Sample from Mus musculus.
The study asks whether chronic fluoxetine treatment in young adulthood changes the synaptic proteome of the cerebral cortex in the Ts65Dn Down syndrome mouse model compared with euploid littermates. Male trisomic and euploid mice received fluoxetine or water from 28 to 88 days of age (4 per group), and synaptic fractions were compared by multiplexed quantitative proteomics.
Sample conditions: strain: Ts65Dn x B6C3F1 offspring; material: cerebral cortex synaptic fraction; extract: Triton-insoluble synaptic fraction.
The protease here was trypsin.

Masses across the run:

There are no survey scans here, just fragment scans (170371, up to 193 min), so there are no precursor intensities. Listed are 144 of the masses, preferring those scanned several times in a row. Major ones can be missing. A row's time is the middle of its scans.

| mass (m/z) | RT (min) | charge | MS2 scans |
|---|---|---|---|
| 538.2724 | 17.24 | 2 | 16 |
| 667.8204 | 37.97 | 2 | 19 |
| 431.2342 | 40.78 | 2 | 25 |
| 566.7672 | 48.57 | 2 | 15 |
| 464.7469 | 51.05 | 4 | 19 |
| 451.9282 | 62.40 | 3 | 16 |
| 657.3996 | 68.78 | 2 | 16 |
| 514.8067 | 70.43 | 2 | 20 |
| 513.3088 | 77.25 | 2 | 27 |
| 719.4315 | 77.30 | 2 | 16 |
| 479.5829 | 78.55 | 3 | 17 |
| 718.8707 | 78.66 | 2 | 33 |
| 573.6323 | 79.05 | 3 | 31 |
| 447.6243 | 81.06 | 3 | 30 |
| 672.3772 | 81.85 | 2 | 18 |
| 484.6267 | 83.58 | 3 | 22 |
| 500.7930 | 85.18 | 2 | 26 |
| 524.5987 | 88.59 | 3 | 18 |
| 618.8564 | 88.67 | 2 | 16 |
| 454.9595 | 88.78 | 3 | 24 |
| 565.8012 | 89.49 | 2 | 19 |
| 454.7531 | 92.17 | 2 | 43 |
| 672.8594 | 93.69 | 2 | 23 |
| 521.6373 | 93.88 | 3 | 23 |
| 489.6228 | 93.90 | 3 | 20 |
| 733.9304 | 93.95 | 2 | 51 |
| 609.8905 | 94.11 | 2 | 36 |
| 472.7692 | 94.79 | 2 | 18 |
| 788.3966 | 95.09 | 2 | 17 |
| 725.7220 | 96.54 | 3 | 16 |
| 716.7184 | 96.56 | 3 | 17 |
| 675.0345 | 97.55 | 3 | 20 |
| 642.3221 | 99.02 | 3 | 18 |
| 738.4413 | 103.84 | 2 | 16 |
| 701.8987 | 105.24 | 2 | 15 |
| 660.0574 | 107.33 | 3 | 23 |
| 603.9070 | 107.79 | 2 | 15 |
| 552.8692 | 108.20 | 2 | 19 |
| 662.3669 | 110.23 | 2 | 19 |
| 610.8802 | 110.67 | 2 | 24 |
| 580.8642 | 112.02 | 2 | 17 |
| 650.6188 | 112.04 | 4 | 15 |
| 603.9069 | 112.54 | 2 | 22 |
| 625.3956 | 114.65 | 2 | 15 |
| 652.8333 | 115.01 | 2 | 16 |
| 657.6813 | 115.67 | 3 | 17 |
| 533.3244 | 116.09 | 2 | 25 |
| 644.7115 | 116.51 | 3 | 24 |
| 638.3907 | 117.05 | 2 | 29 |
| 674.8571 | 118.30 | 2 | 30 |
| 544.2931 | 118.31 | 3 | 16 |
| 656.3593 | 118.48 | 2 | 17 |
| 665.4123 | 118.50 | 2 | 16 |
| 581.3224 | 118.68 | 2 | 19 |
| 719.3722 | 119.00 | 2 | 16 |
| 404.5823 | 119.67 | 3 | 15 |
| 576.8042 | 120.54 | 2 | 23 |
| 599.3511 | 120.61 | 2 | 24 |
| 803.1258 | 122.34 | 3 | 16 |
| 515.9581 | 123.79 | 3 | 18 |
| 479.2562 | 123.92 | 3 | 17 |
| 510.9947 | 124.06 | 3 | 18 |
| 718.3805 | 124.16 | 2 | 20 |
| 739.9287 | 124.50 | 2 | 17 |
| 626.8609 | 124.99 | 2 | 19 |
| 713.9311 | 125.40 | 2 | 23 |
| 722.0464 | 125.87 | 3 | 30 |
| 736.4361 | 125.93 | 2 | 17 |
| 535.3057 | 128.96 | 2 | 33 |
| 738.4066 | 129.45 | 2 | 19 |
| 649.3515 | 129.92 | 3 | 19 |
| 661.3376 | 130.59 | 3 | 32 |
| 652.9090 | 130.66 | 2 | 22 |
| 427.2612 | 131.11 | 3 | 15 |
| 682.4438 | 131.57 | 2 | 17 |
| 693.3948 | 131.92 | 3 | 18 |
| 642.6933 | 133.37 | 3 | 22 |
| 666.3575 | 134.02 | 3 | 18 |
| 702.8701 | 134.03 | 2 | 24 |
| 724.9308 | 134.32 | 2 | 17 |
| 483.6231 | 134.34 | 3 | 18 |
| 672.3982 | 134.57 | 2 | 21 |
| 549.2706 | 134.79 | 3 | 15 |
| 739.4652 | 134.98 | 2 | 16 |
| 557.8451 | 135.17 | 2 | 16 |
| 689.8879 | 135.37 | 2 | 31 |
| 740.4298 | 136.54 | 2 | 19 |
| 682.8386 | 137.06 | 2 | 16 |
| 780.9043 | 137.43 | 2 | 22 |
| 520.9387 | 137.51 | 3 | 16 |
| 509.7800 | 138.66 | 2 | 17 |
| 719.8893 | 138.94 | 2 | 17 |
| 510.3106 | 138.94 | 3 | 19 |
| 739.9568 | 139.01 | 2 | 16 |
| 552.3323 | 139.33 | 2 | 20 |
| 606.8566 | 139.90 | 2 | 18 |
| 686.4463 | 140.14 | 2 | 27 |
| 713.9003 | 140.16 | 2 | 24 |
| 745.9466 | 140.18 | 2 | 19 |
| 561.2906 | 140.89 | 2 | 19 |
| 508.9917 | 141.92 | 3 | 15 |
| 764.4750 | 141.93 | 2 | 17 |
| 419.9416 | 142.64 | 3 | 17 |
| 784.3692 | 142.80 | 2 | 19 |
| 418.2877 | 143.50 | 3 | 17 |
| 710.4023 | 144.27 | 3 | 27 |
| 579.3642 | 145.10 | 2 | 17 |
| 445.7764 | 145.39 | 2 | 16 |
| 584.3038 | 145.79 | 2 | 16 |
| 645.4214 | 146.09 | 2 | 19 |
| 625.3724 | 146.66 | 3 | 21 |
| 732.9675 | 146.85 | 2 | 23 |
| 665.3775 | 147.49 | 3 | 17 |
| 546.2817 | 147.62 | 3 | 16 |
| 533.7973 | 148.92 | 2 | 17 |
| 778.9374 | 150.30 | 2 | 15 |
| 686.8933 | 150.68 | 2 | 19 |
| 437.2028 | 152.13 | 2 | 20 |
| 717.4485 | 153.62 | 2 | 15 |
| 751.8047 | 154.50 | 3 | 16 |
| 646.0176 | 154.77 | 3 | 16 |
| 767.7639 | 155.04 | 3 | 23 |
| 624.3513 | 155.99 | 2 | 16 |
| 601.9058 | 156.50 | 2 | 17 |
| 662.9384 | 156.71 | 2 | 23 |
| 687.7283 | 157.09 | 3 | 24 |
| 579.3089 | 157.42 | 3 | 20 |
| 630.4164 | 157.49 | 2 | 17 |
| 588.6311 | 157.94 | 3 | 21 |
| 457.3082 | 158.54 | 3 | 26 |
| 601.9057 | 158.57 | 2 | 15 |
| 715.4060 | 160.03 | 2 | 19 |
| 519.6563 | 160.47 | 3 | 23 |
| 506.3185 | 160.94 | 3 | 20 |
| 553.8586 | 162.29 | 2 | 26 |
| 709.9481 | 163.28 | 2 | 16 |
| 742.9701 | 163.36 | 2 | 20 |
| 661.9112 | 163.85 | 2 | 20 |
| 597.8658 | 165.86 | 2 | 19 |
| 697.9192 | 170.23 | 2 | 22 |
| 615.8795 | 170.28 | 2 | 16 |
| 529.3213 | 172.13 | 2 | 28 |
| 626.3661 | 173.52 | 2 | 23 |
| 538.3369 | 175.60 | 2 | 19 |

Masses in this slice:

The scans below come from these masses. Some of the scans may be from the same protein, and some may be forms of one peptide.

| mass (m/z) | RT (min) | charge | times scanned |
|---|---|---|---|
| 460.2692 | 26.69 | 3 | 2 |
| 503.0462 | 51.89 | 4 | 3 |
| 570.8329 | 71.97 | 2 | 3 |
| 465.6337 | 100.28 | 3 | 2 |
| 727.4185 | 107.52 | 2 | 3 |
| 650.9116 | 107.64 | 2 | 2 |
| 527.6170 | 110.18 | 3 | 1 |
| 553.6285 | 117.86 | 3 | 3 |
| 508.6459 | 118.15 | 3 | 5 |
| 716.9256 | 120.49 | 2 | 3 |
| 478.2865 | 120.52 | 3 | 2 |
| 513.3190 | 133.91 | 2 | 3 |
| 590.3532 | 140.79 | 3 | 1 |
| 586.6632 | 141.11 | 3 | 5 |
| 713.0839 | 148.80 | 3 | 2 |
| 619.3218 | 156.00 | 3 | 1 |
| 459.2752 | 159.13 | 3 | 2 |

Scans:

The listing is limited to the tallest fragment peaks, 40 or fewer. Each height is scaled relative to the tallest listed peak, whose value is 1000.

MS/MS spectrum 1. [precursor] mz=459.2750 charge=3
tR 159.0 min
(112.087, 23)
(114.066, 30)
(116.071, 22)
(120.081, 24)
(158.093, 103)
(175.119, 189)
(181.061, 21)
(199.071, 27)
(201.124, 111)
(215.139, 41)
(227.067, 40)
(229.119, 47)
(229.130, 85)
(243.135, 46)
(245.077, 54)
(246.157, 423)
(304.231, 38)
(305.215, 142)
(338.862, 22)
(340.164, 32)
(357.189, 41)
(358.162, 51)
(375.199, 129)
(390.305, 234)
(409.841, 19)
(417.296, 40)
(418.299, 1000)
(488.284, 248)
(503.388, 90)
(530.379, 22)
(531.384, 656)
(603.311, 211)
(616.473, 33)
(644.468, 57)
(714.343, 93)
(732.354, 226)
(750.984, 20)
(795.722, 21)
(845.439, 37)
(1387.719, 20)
Shortlist:
1. [+304.2071]-LLIEDLEAR - 0.99
Explained peaks:
b1	418.299
b2	531.384
y2	246.157
y4	488.284
a1	390.305
y6	732.354
y5	603.311
y1	175.119
tag ion	305.215
y3	375.199
int DL-28	201.124
y1-17	158.093
y6-18	714.343
a2	503.388
y2-17	229.130
b3	644.468
int ED	245.077
int IED	358.162
int DL	229.119
int IE	243.135
y3-18	357.189
int IE-28	215.139
int ED-18	227.067
y7	845.439
a3	616.473
immonium R-17	112.087

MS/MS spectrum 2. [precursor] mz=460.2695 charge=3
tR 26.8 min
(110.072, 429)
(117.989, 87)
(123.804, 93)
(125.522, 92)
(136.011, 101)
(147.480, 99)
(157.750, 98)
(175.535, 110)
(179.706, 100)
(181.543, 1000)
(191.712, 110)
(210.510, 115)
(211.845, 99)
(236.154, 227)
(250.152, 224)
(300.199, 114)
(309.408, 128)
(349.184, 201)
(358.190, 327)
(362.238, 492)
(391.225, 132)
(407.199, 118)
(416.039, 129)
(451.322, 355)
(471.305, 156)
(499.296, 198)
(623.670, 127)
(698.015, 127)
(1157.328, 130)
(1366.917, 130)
Shortlist:
1. [+304.2071]-GHTDNVK[+304.2071] - 0.55
Explained peaks:
b1	362.238
immonium H	110.072
y1	451.322
b4(2+)	358.190
b2(2+)	250.152
b4-18(2+)	349.184
b2	499.296
a2	471.305

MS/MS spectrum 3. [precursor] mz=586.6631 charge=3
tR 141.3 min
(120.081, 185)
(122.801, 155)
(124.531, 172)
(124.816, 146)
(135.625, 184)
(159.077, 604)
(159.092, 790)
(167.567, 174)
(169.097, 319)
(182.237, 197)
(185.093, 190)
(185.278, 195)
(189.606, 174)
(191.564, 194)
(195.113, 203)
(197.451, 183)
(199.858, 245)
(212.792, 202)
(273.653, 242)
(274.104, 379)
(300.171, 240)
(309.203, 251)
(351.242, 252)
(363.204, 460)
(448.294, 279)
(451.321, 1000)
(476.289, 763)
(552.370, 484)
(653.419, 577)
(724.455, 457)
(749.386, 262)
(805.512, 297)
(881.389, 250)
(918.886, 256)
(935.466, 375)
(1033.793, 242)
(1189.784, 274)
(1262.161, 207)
Shortlist:
1. SADPPPAIWVATTK[+304.2071] - 0.99
Explained peaks:
y1	451.321
immonium W	159.092
int PPPAI	476.289
b2	159.077
y3	653.419
y2	552.370
int PPPA	363.204
y4	724.455
b3	274.104
b9	935.466
int PA	169.097
y5-18	805.512
b8	749.386
int IW	300.171
int PP	195.113

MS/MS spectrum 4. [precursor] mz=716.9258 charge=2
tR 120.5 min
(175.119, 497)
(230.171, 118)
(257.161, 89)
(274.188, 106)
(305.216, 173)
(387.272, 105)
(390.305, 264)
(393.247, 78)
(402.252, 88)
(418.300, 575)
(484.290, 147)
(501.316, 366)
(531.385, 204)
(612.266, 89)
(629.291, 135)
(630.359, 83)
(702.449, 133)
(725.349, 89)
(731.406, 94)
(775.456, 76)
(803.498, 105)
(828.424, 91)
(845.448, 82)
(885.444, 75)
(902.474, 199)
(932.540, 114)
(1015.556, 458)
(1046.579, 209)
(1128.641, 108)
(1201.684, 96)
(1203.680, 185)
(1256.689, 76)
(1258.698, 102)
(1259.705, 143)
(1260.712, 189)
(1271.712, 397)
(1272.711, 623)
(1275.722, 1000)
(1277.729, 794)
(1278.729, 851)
Shortlist:
1. [+304.2071]-IIGNTENLVR - 0.99
Explained peaks:
b1	418.300
y1	175.119
y9	1015.556
y4	501.316
a1	390.305
b7	1046.579
b2	531.385
y8	902.474
tag ion	305.216
y4-17	484.290
b4	702.449
b6	932.540
y2	274.188
y3	387.272
b5	803.498
y6	731.406
y7-17	828.424
y2-17	257.161
y5	630.359
y7	845.448
y8-17	885.444

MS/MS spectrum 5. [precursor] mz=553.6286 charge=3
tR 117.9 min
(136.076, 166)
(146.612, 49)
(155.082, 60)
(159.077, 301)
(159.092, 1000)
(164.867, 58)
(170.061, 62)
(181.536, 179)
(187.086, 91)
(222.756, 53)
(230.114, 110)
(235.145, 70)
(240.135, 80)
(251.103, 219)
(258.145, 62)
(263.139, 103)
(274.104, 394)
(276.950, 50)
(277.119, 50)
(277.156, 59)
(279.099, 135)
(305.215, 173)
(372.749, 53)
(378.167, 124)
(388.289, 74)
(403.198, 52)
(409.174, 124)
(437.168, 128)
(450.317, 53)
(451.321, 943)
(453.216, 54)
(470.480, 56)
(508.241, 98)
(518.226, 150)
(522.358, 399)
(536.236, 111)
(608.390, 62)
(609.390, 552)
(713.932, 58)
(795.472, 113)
Shortlist:
1. SADYVVTGAWSAK[+304.2071] - 0.99
Explained peaks:
immonium W	159.092
y1	451.321
y3	609.390
y2	522.358
b3	274.104
b2	159.077
int DY-28	251.103
tag ion	305.215
immonium Y	136.076
b5-18	518.226
int DY	279.099
b4	437.168
a4	409.174
int DYV	378.167
y4	795.472
b5	536.236
int TGA	230.114
int YV	263.139
a5	508.241
int VTG-18	240.135
int YV-28	235.145
int VTG	258.145

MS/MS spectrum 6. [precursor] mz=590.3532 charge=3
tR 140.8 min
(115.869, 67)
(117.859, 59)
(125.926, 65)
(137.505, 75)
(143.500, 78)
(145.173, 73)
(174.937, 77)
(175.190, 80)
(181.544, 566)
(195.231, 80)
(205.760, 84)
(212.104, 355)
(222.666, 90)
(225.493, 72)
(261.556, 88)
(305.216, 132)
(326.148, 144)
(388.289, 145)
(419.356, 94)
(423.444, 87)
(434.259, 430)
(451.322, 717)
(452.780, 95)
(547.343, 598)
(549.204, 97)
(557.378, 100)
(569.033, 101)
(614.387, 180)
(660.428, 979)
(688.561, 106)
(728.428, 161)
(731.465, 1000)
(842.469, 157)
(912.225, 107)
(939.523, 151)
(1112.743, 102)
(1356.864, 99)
Shortlist:
1. [+304.2071]-ELLAVPNNYK[+304.2071] - 0.99
Explained peaks:
b4	731.465
b3	660.428
y1	451.322
b2	547.343
b1	434.259
int PN	212.104
y2	614.387
y3	728.428
y4	842.469
y5	939.523
int PNN	326.148
tag ion	305.216

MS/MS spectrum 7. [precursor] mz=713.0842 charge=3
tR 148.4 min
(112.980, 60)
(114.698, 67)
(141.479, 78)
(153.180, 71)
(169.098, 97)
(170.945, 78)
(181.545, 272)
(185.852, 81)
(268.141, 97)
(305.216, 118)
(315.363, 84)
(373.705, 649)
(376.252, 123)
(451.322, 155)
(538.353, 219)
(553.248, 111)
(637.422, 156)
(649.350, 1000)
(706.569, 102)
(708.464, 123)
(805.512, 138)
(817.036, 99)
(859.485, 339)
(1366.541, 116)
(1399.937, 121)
Shortlist:
1. [+304.2071]-AASDPLLSSVSPAVSK[+304.2071] - 0.99
Explained peaks:
b4	649.350
b6	859.485
y2	538.353
y3	637.422
y1	451.322
y5	805.512
y4	708.464
b1	376.252
tag ion	305.216
int PA	169.098

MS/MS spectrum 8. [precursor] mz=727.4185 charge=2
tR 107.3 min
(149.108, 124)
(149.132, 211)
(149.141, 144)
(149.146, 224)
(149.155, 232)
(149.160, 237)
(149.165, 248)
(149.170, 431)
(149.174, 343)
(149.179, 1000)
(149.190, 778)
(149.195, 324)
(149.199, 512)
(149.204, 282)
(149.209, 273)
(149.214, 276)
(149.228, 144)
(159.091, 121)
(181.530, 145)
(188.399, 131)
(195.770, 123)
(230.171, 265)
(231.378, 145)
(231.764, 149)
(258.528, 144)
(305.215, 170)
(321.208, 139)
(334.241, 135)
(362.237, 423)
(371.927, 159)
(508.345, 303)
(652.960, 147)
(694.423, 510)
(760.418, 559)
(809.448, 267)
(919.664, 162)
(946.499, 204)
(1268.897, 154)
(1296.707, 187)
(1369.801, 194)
Shortlist:
1. [+304.2071]-GPSVDWGK[+304.2071] - 0.98
Explained peaks:
b5	760.418
y3	694.423
b1	362.237
y2	508.345
y4	809.448
b6	946.499
tag ion	305.215
a1	334.241
immonium W	159.091

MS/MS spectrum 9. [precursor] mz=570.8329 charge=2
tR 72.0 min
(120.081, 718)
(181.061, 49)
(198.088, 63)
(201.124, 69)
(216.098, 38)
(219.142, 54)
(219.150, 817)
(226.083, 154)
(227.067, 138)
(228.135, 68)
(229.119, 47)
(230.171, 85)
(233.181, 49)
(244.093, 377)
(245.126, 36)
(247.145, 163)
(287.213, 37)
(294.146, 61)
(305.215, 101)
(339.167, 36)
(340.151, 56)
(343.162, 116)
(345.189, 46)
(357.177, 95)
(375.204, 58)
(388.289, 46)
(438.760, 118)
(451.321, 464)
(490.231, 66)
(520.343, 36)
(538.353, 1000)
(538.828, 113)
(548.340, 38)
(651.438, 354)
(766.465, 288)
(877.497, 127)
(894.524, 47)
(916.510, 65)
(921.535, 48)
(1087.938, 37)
Shortlist:
1. FVQDLSK[+304.2071] - 0.98
Explained peaks:
y2	538.353
a2	219.150
immonium F	120.081
y1	451.321
int QD	244.093
y3	651.438
y4	766.465
b2	247.145
y5-17	877.497
y5-18(2+)	438.760
int VQD	343.162
tag ion	305.215
int QDL	357.177
int LS	201.124
int VQ	228.135
b4	490.231
b3	375.204
y5	894.524
int DL	229.119
int QD-28	216.098
y2-18	520.343

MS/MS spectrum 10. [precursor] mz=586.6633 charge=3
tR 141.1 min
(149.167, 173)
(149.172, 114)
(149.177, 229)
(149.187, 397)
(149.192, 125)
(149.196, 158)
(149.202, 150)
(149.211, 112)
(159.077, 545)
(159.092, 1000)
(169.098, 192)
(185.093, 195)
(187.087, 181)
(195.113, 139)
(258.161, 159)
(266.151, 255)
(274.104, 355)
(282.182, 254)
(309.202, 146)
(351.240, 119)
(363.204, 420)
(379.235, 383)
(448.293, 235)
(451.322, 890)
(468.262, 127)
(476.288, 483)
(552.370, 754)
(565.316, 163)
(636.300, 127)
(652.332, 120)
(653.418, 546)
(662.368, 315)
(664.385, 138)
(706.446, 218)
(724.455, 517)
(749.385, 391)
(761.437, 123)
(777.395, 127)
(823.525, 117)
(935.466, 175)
The same precursor as scan 3 and at about the same time. Shared peaks include that scan's b2, b3, b8, b9, y1, y2, y3 and y4.
Shortlist:
1. SADPPPAIWVATTK[+304.2071] - 0.99
Explained peaks:
immonium W	159.092
y1	451.322
y2	552.370
y3	653.418
b2	159.077
y4	724.455
int PPPAI	476.288
int PPPA	363.204
b8	749.385
int PPAI	379.235
b3	274.104
int PPPAIW	662.368
int PPA	266.151
int PAI	282.182
y4-18	706.446
int PA	169.098
b9	935.466
int PPAIW	565.316
int PP	195.113
int PPAIWV	664.385
b7	636.300
int PAIW	468.262
y5	823.525

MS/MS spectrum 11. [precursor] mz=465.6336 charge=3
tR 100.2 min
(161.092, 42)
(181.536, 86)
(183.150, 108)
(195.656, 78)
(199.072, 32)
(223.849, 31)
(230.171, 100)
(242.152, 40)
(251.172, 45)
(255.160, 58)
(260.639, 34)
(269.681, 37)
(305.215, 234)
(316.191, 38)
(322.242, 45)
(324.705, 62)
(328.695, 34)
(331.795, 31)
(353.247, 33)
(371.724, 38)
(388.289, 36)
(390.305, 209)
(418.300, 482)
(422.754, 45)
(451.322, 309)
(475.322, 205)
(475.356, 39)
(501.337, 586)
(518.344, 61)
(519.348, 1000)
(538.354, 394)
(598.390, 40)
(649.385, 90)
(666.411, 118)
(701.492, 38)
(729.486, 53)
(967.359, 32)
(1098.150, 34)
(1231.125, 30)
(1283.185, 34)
Shortlist:
1. [+304.2071]-ITPIQSK[+304.2071] - 0.98
Explained peaks:
b2	519.348
b2-18	501.337
b1	418.300
y2	538.354
y1	451.322
tag ion	305.215
a1	390.305
y3	666.411
y3-17	649.385
y3-18(2+)	324.705
b4	729.486
b3-18	598.390
int IQ	242.152
a4	701.492
y2(2+)	269.681

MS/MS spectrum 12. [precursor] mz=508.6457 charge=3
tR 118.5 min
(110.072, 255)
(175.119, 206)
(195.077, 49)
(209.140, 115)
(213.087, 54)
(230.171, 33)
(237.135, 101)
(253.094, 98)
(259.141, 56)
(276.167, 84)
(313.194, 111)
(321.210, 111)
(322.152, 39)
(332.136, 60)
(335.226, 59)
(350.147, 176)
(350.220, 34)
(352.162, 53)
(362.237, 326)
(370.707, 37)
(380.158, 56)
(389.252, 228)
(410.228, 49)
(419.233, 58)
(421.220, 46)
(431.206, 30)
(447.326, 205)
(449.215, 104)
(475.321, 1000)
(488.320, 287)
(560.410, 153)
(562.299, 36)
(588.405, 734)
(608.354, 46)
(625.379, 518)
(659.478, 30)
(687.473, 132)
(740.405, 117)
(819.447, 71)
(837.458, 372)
Shortlist:
1. [+304.2071]-GLLVPDHVITR - 0.99
Explained peaks:
b2	475.321
b3	588.405
y5	625.379
y7	837.458
b1	362.237
y4	488.320
immonium H	110.072
y3	389.252
y1	175.119
a2	447.326
int PDH	350.147
a3	560.410
b4	687.473
y6	740.405
int HV-28	209.140
y5(2+)	313.194
int VPDH	449.215
int HV	237.135
int DH	253.094
y2	276.167
y7-18	819.447
y7(2+)	419.233
y2-17	259.141
int PD	213.087
int DHV	352.162
y7-18(2+)	410.228
y5-17	608.354
y6(2+)	370.707
int PDHVI	562.299
int HVI	350.220
a4	659.478

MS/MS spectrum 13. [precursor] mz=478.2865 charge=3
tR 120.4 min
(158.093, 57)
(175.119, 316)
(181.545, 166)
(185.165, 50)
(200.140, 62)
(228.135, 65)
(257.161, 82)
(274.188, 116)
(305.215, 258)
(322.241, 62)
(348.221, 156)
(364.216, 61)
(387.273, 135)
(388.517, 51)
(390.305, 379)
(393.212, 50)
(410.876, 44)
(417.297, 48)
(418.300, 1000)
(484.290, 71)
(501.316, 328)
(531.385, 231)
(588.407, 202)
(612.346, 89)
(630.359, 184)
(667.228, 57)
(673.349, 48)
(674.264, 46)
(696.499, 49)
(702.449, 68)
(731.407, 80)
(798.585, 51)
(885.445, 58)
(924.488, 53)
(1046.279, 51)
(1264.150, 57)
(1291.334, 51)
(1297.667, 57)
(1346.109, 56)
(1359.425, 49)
The same neutral mass as scan 4, in a different charge state and at about the same time. Shared peaks include scan 4's b2, b4, y1, y2, y3, y4, y5 and y6.
Shortlist:
1. [+304.2071]-IIGNTENLVR - 0.99
Explained peaks:
b1	418.300
a1	390.305
y4	501.316
y1	175.119
tag ion	305.215
b2	531.385
b3	588.407
y5	630.359
y3	387.273
y2	274.188
y5-18	612.346
y2-17	257.161
y6	731.407
y4-17	484.290
b4	702.449
int NL	228.135
int NL-28	200.140
y8-17	885.445
y1-17	158.093

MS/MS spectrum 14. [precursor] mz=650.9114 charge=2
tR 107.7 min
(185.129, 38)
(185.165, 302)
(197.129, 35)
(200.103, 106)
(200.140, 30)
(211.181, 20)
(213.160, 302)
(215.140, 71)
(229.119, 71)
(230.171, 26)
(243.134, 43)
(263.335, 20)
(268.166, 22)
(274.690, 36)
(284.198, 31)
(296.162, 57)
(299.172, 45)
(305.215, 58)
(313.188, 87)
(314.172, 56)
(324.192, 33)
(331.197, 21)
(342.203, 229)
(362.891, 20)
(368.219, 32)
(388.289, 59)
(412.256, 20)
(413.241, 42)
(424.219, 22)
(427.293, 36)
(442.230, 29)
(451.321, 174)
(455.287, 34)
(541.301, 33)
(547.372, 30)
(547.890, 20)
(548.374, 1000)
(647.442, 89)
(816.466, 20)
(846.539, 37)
Shortlist:
1. LVEIAQVPK[+304.2071] - 0.99
Explained peaks:
y2	548.374
a2	185.165
b2	213.160
b3	342.203
y1	451.321
int AQ	200.103
y3	647.442
int IAQ	313.188
int VE	229.119
int EI-28	215.140
tag ion	305.215
int EIA-18	296.162
int EIA	314.172
int AQV	299.172
int EI	243.134
int VEIA	413.241
int IA	185.129
y5	846.539
a4	427.293
int VP	197.129
b4	455.287
b3-18	324.192
int EIAQ	442.230
int IAQV	412.256

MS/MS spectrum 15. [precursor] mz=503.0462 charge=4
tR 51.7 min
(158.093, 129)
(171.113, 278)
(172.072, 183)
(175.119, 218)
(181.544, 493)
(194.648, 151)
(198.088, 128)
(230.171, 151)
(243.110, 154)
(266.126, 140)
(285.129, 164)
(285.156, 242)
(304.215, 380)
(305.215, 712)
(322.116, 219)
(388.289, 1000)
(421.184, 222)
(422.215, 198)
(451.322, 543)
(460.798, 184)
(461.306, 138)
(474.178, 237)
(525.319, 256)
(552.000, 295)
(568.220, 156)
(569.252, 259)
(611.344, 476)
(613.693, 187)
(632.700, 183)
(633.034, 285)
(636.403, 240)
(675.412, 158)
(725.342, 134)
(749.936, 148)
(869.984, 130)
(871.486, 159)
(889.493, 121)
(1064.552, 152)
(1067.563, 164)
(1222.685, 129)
Shortlist:
1. IGNAK[+304.2071]GDEALEK[+304.2071]R - 0.99
Explained peaks:
tag ion	305.215
y8(2+)	611.344
y2(2+)	304.215
y9(3+)	552.000
y12(3+) M+1	633.034
b2	171.113
y6(2+)	525.319
b3	285.156
y1	175.119
y11(3+)	613.693
y5(2+)	460.798
y12(3+)	632.700
int GNAK[+304.2071]	675.412
int GNA	243.110
y1-17	158.093

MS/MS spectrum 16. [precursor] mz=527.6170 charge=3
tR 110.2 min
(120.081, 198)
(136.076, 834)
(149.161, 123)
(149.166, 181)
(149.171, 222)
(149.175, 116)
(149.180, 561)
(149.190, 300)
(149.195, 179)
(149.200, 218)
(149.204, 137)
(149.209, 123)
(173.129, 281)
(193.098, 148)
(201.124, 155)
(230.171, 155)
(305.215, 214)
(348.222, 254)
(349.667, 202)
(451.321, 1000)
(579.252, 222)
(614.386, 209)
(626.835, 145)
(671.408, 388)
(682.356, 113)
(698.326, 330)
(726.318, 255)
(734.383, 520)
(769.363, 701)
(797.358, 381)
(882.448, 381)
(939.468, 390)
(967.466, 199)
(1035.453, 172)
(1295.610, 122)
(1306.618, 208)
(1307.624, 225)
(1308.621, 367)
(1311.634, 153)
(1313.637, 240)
Shortlist: no confident match

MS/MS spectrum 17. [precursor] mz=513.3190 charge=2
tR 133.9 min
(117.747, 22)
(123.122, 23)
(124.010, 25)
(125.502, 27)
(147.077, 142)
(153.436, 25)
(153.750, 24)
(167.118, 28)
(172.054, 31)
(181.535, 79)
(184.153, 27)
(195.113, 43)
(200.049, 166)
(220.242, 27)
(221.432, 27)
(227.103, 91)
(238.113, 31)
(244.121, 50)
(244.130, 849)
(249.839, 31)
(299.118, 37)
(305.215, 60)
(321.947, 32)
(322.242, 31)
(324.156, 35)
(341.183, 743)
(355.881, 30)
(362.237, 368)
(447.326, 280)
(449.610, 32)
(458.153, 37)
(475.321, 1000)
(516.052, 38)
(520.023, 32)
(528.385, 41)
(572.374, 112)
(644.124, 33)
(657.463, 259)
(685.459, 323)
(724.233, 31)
Shortlist:
1. [+304.2071]-GIPLPPQ - 0.50
2. [+304.2071]-GLPLPPQ - 0.50
Explained peaks for the leading candidate:
b2	475.321
y2	244.130
y3	341.183
b1	362.237
b4	685.459
a2	447.326
a4	657.463
y1	147.077
b3	572.374
y2-17	227.103
tag ion	305.215
int PP	195.113
y3-17	324.156
int PP-28	167.118

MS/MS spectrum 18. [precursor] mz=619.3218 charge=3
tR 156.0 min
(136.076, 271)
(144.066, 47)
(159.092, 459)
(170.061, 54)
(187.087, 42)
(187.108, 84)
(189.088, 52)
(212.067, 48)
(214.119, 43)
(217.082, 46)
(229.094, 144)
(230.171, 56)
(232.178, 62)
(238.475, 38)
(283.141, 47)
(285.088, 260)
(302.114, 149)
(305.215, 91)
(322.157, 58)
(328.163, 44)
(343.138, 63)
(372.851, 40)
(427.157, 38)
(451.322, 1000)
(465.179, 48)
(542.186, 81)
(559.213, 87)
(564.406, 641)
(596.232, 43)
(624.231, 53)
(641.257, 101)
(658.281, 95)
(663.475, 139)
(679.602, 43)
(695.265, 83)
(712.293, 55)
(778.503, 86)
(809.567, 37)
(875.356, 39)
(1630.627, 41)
Shortlist:
1. DTNNNVAYWDVLK[+304.2071] - 0.99
Explained peaks:
y1	451.322
y2	564.406
immonium W	159.092
immonium Y	136.076
int WD	302.114
int NN	229.094
y3	663.475
b6-17	641.257
b6	658.281
tag ion	305.215
b5	559.213
y4	778.503
b5-17	542.186
int NNN	343.138
b7-17	712.293
a2	189.088
int YWD	465.179
b2	217.082
int NNV	328.163
int NV	214.119
b8-17	875.356
b4-18	427.157

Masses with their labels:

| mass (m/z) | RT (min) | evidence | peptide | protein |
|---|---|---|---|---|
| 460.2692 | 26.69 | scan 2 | [+304.2071]-GHTDNVK[+304.2071] (uncertain) | Wdr48, if the peptide is right |
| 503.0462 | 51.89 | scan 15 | IGNAK[+304.2071]GDEALEK[+304.2071]R | Psat1 |
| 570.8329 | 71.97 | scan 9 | FVQDLSK[+304.2071] | Ugp2 |
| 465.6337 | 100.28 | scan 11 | [+304.2071]-ITPIQSK[+304.2071] | Ak4 |
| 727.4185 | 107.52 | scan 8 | [+304.2071]-GPSVDWGK[+304.2071] | Ugp2 |
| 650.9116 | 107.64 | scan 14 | LVEIAQVPK[+304.2071] | Ugp2 |
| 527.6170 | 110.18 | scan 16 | unknown | - |
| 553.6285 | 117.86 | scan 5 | SADYVVTGAWSAK[+304.2071] | Psat1 |
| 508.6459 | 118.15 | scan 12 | [+304.2071]-GLLVPDHVITR | Ak4 |
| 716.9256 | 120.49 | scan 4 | [+304.2071]-IIGNTENLVR | Psat1 |
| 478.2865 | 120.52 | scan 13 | [+304.2071]-IIGNTENLVR | Psat1 |
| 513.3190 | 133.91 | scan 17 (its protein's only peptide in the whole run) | [+304.2071]-GIPLPPQ (I or L uncertain) | Cep68 (or a close relative) (rests on one peptide) |
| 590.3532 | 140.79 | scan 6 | [+304.2071]-ELLAVPNNYK[+304.2071] | Psat1 |
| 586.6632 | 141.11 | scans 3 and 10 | SADPPPAIWVATTK[+304.2071] | Wdr48 |
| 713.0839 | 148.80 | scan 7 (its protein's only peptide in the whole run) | [+304.2071]-AASDPLLSSVSPAVSK[+304.2071] | Tfe3 (rests on one peptide) |
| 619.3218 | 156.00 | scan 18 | DTNNNVAYWDVLK[+304.2071] | Wdr48 |
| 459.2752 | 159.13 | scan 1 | [+304.2071]-LLIEDLEAR | Ndufa13 |

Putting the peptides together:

- Scans 3, 10 and 18: 2 peptides of WD repeat-containing protein 48 (Wdr48, Q8BH57). These scans cover residues 305-318 and 379-391 of its 676 residues. Scan 2 may belong here too.
- Scans 4, 5, 6, 13 and 15: 4 peptides of Phosphoserine aminotransferase (Psat1, Q99K85). These scans cover residues 52-71, 98-110 and 307-319 of its 370 residues.
- Scans 8, 9 and 14: 3 peptides of UTP--glucose-1-phosphate uridylyltransferase (Ugp2, Q91ZJ5). These scans cover residues 4-10, 70-77 and 304-312 of its 508 residues.
- Scans 11 and 12: 2 peptides of Adenylate kinase 4, mitochondrial (Ak4, Q9WUR9). These scans cover residues 61-71 and 214-220 of its 223 residues.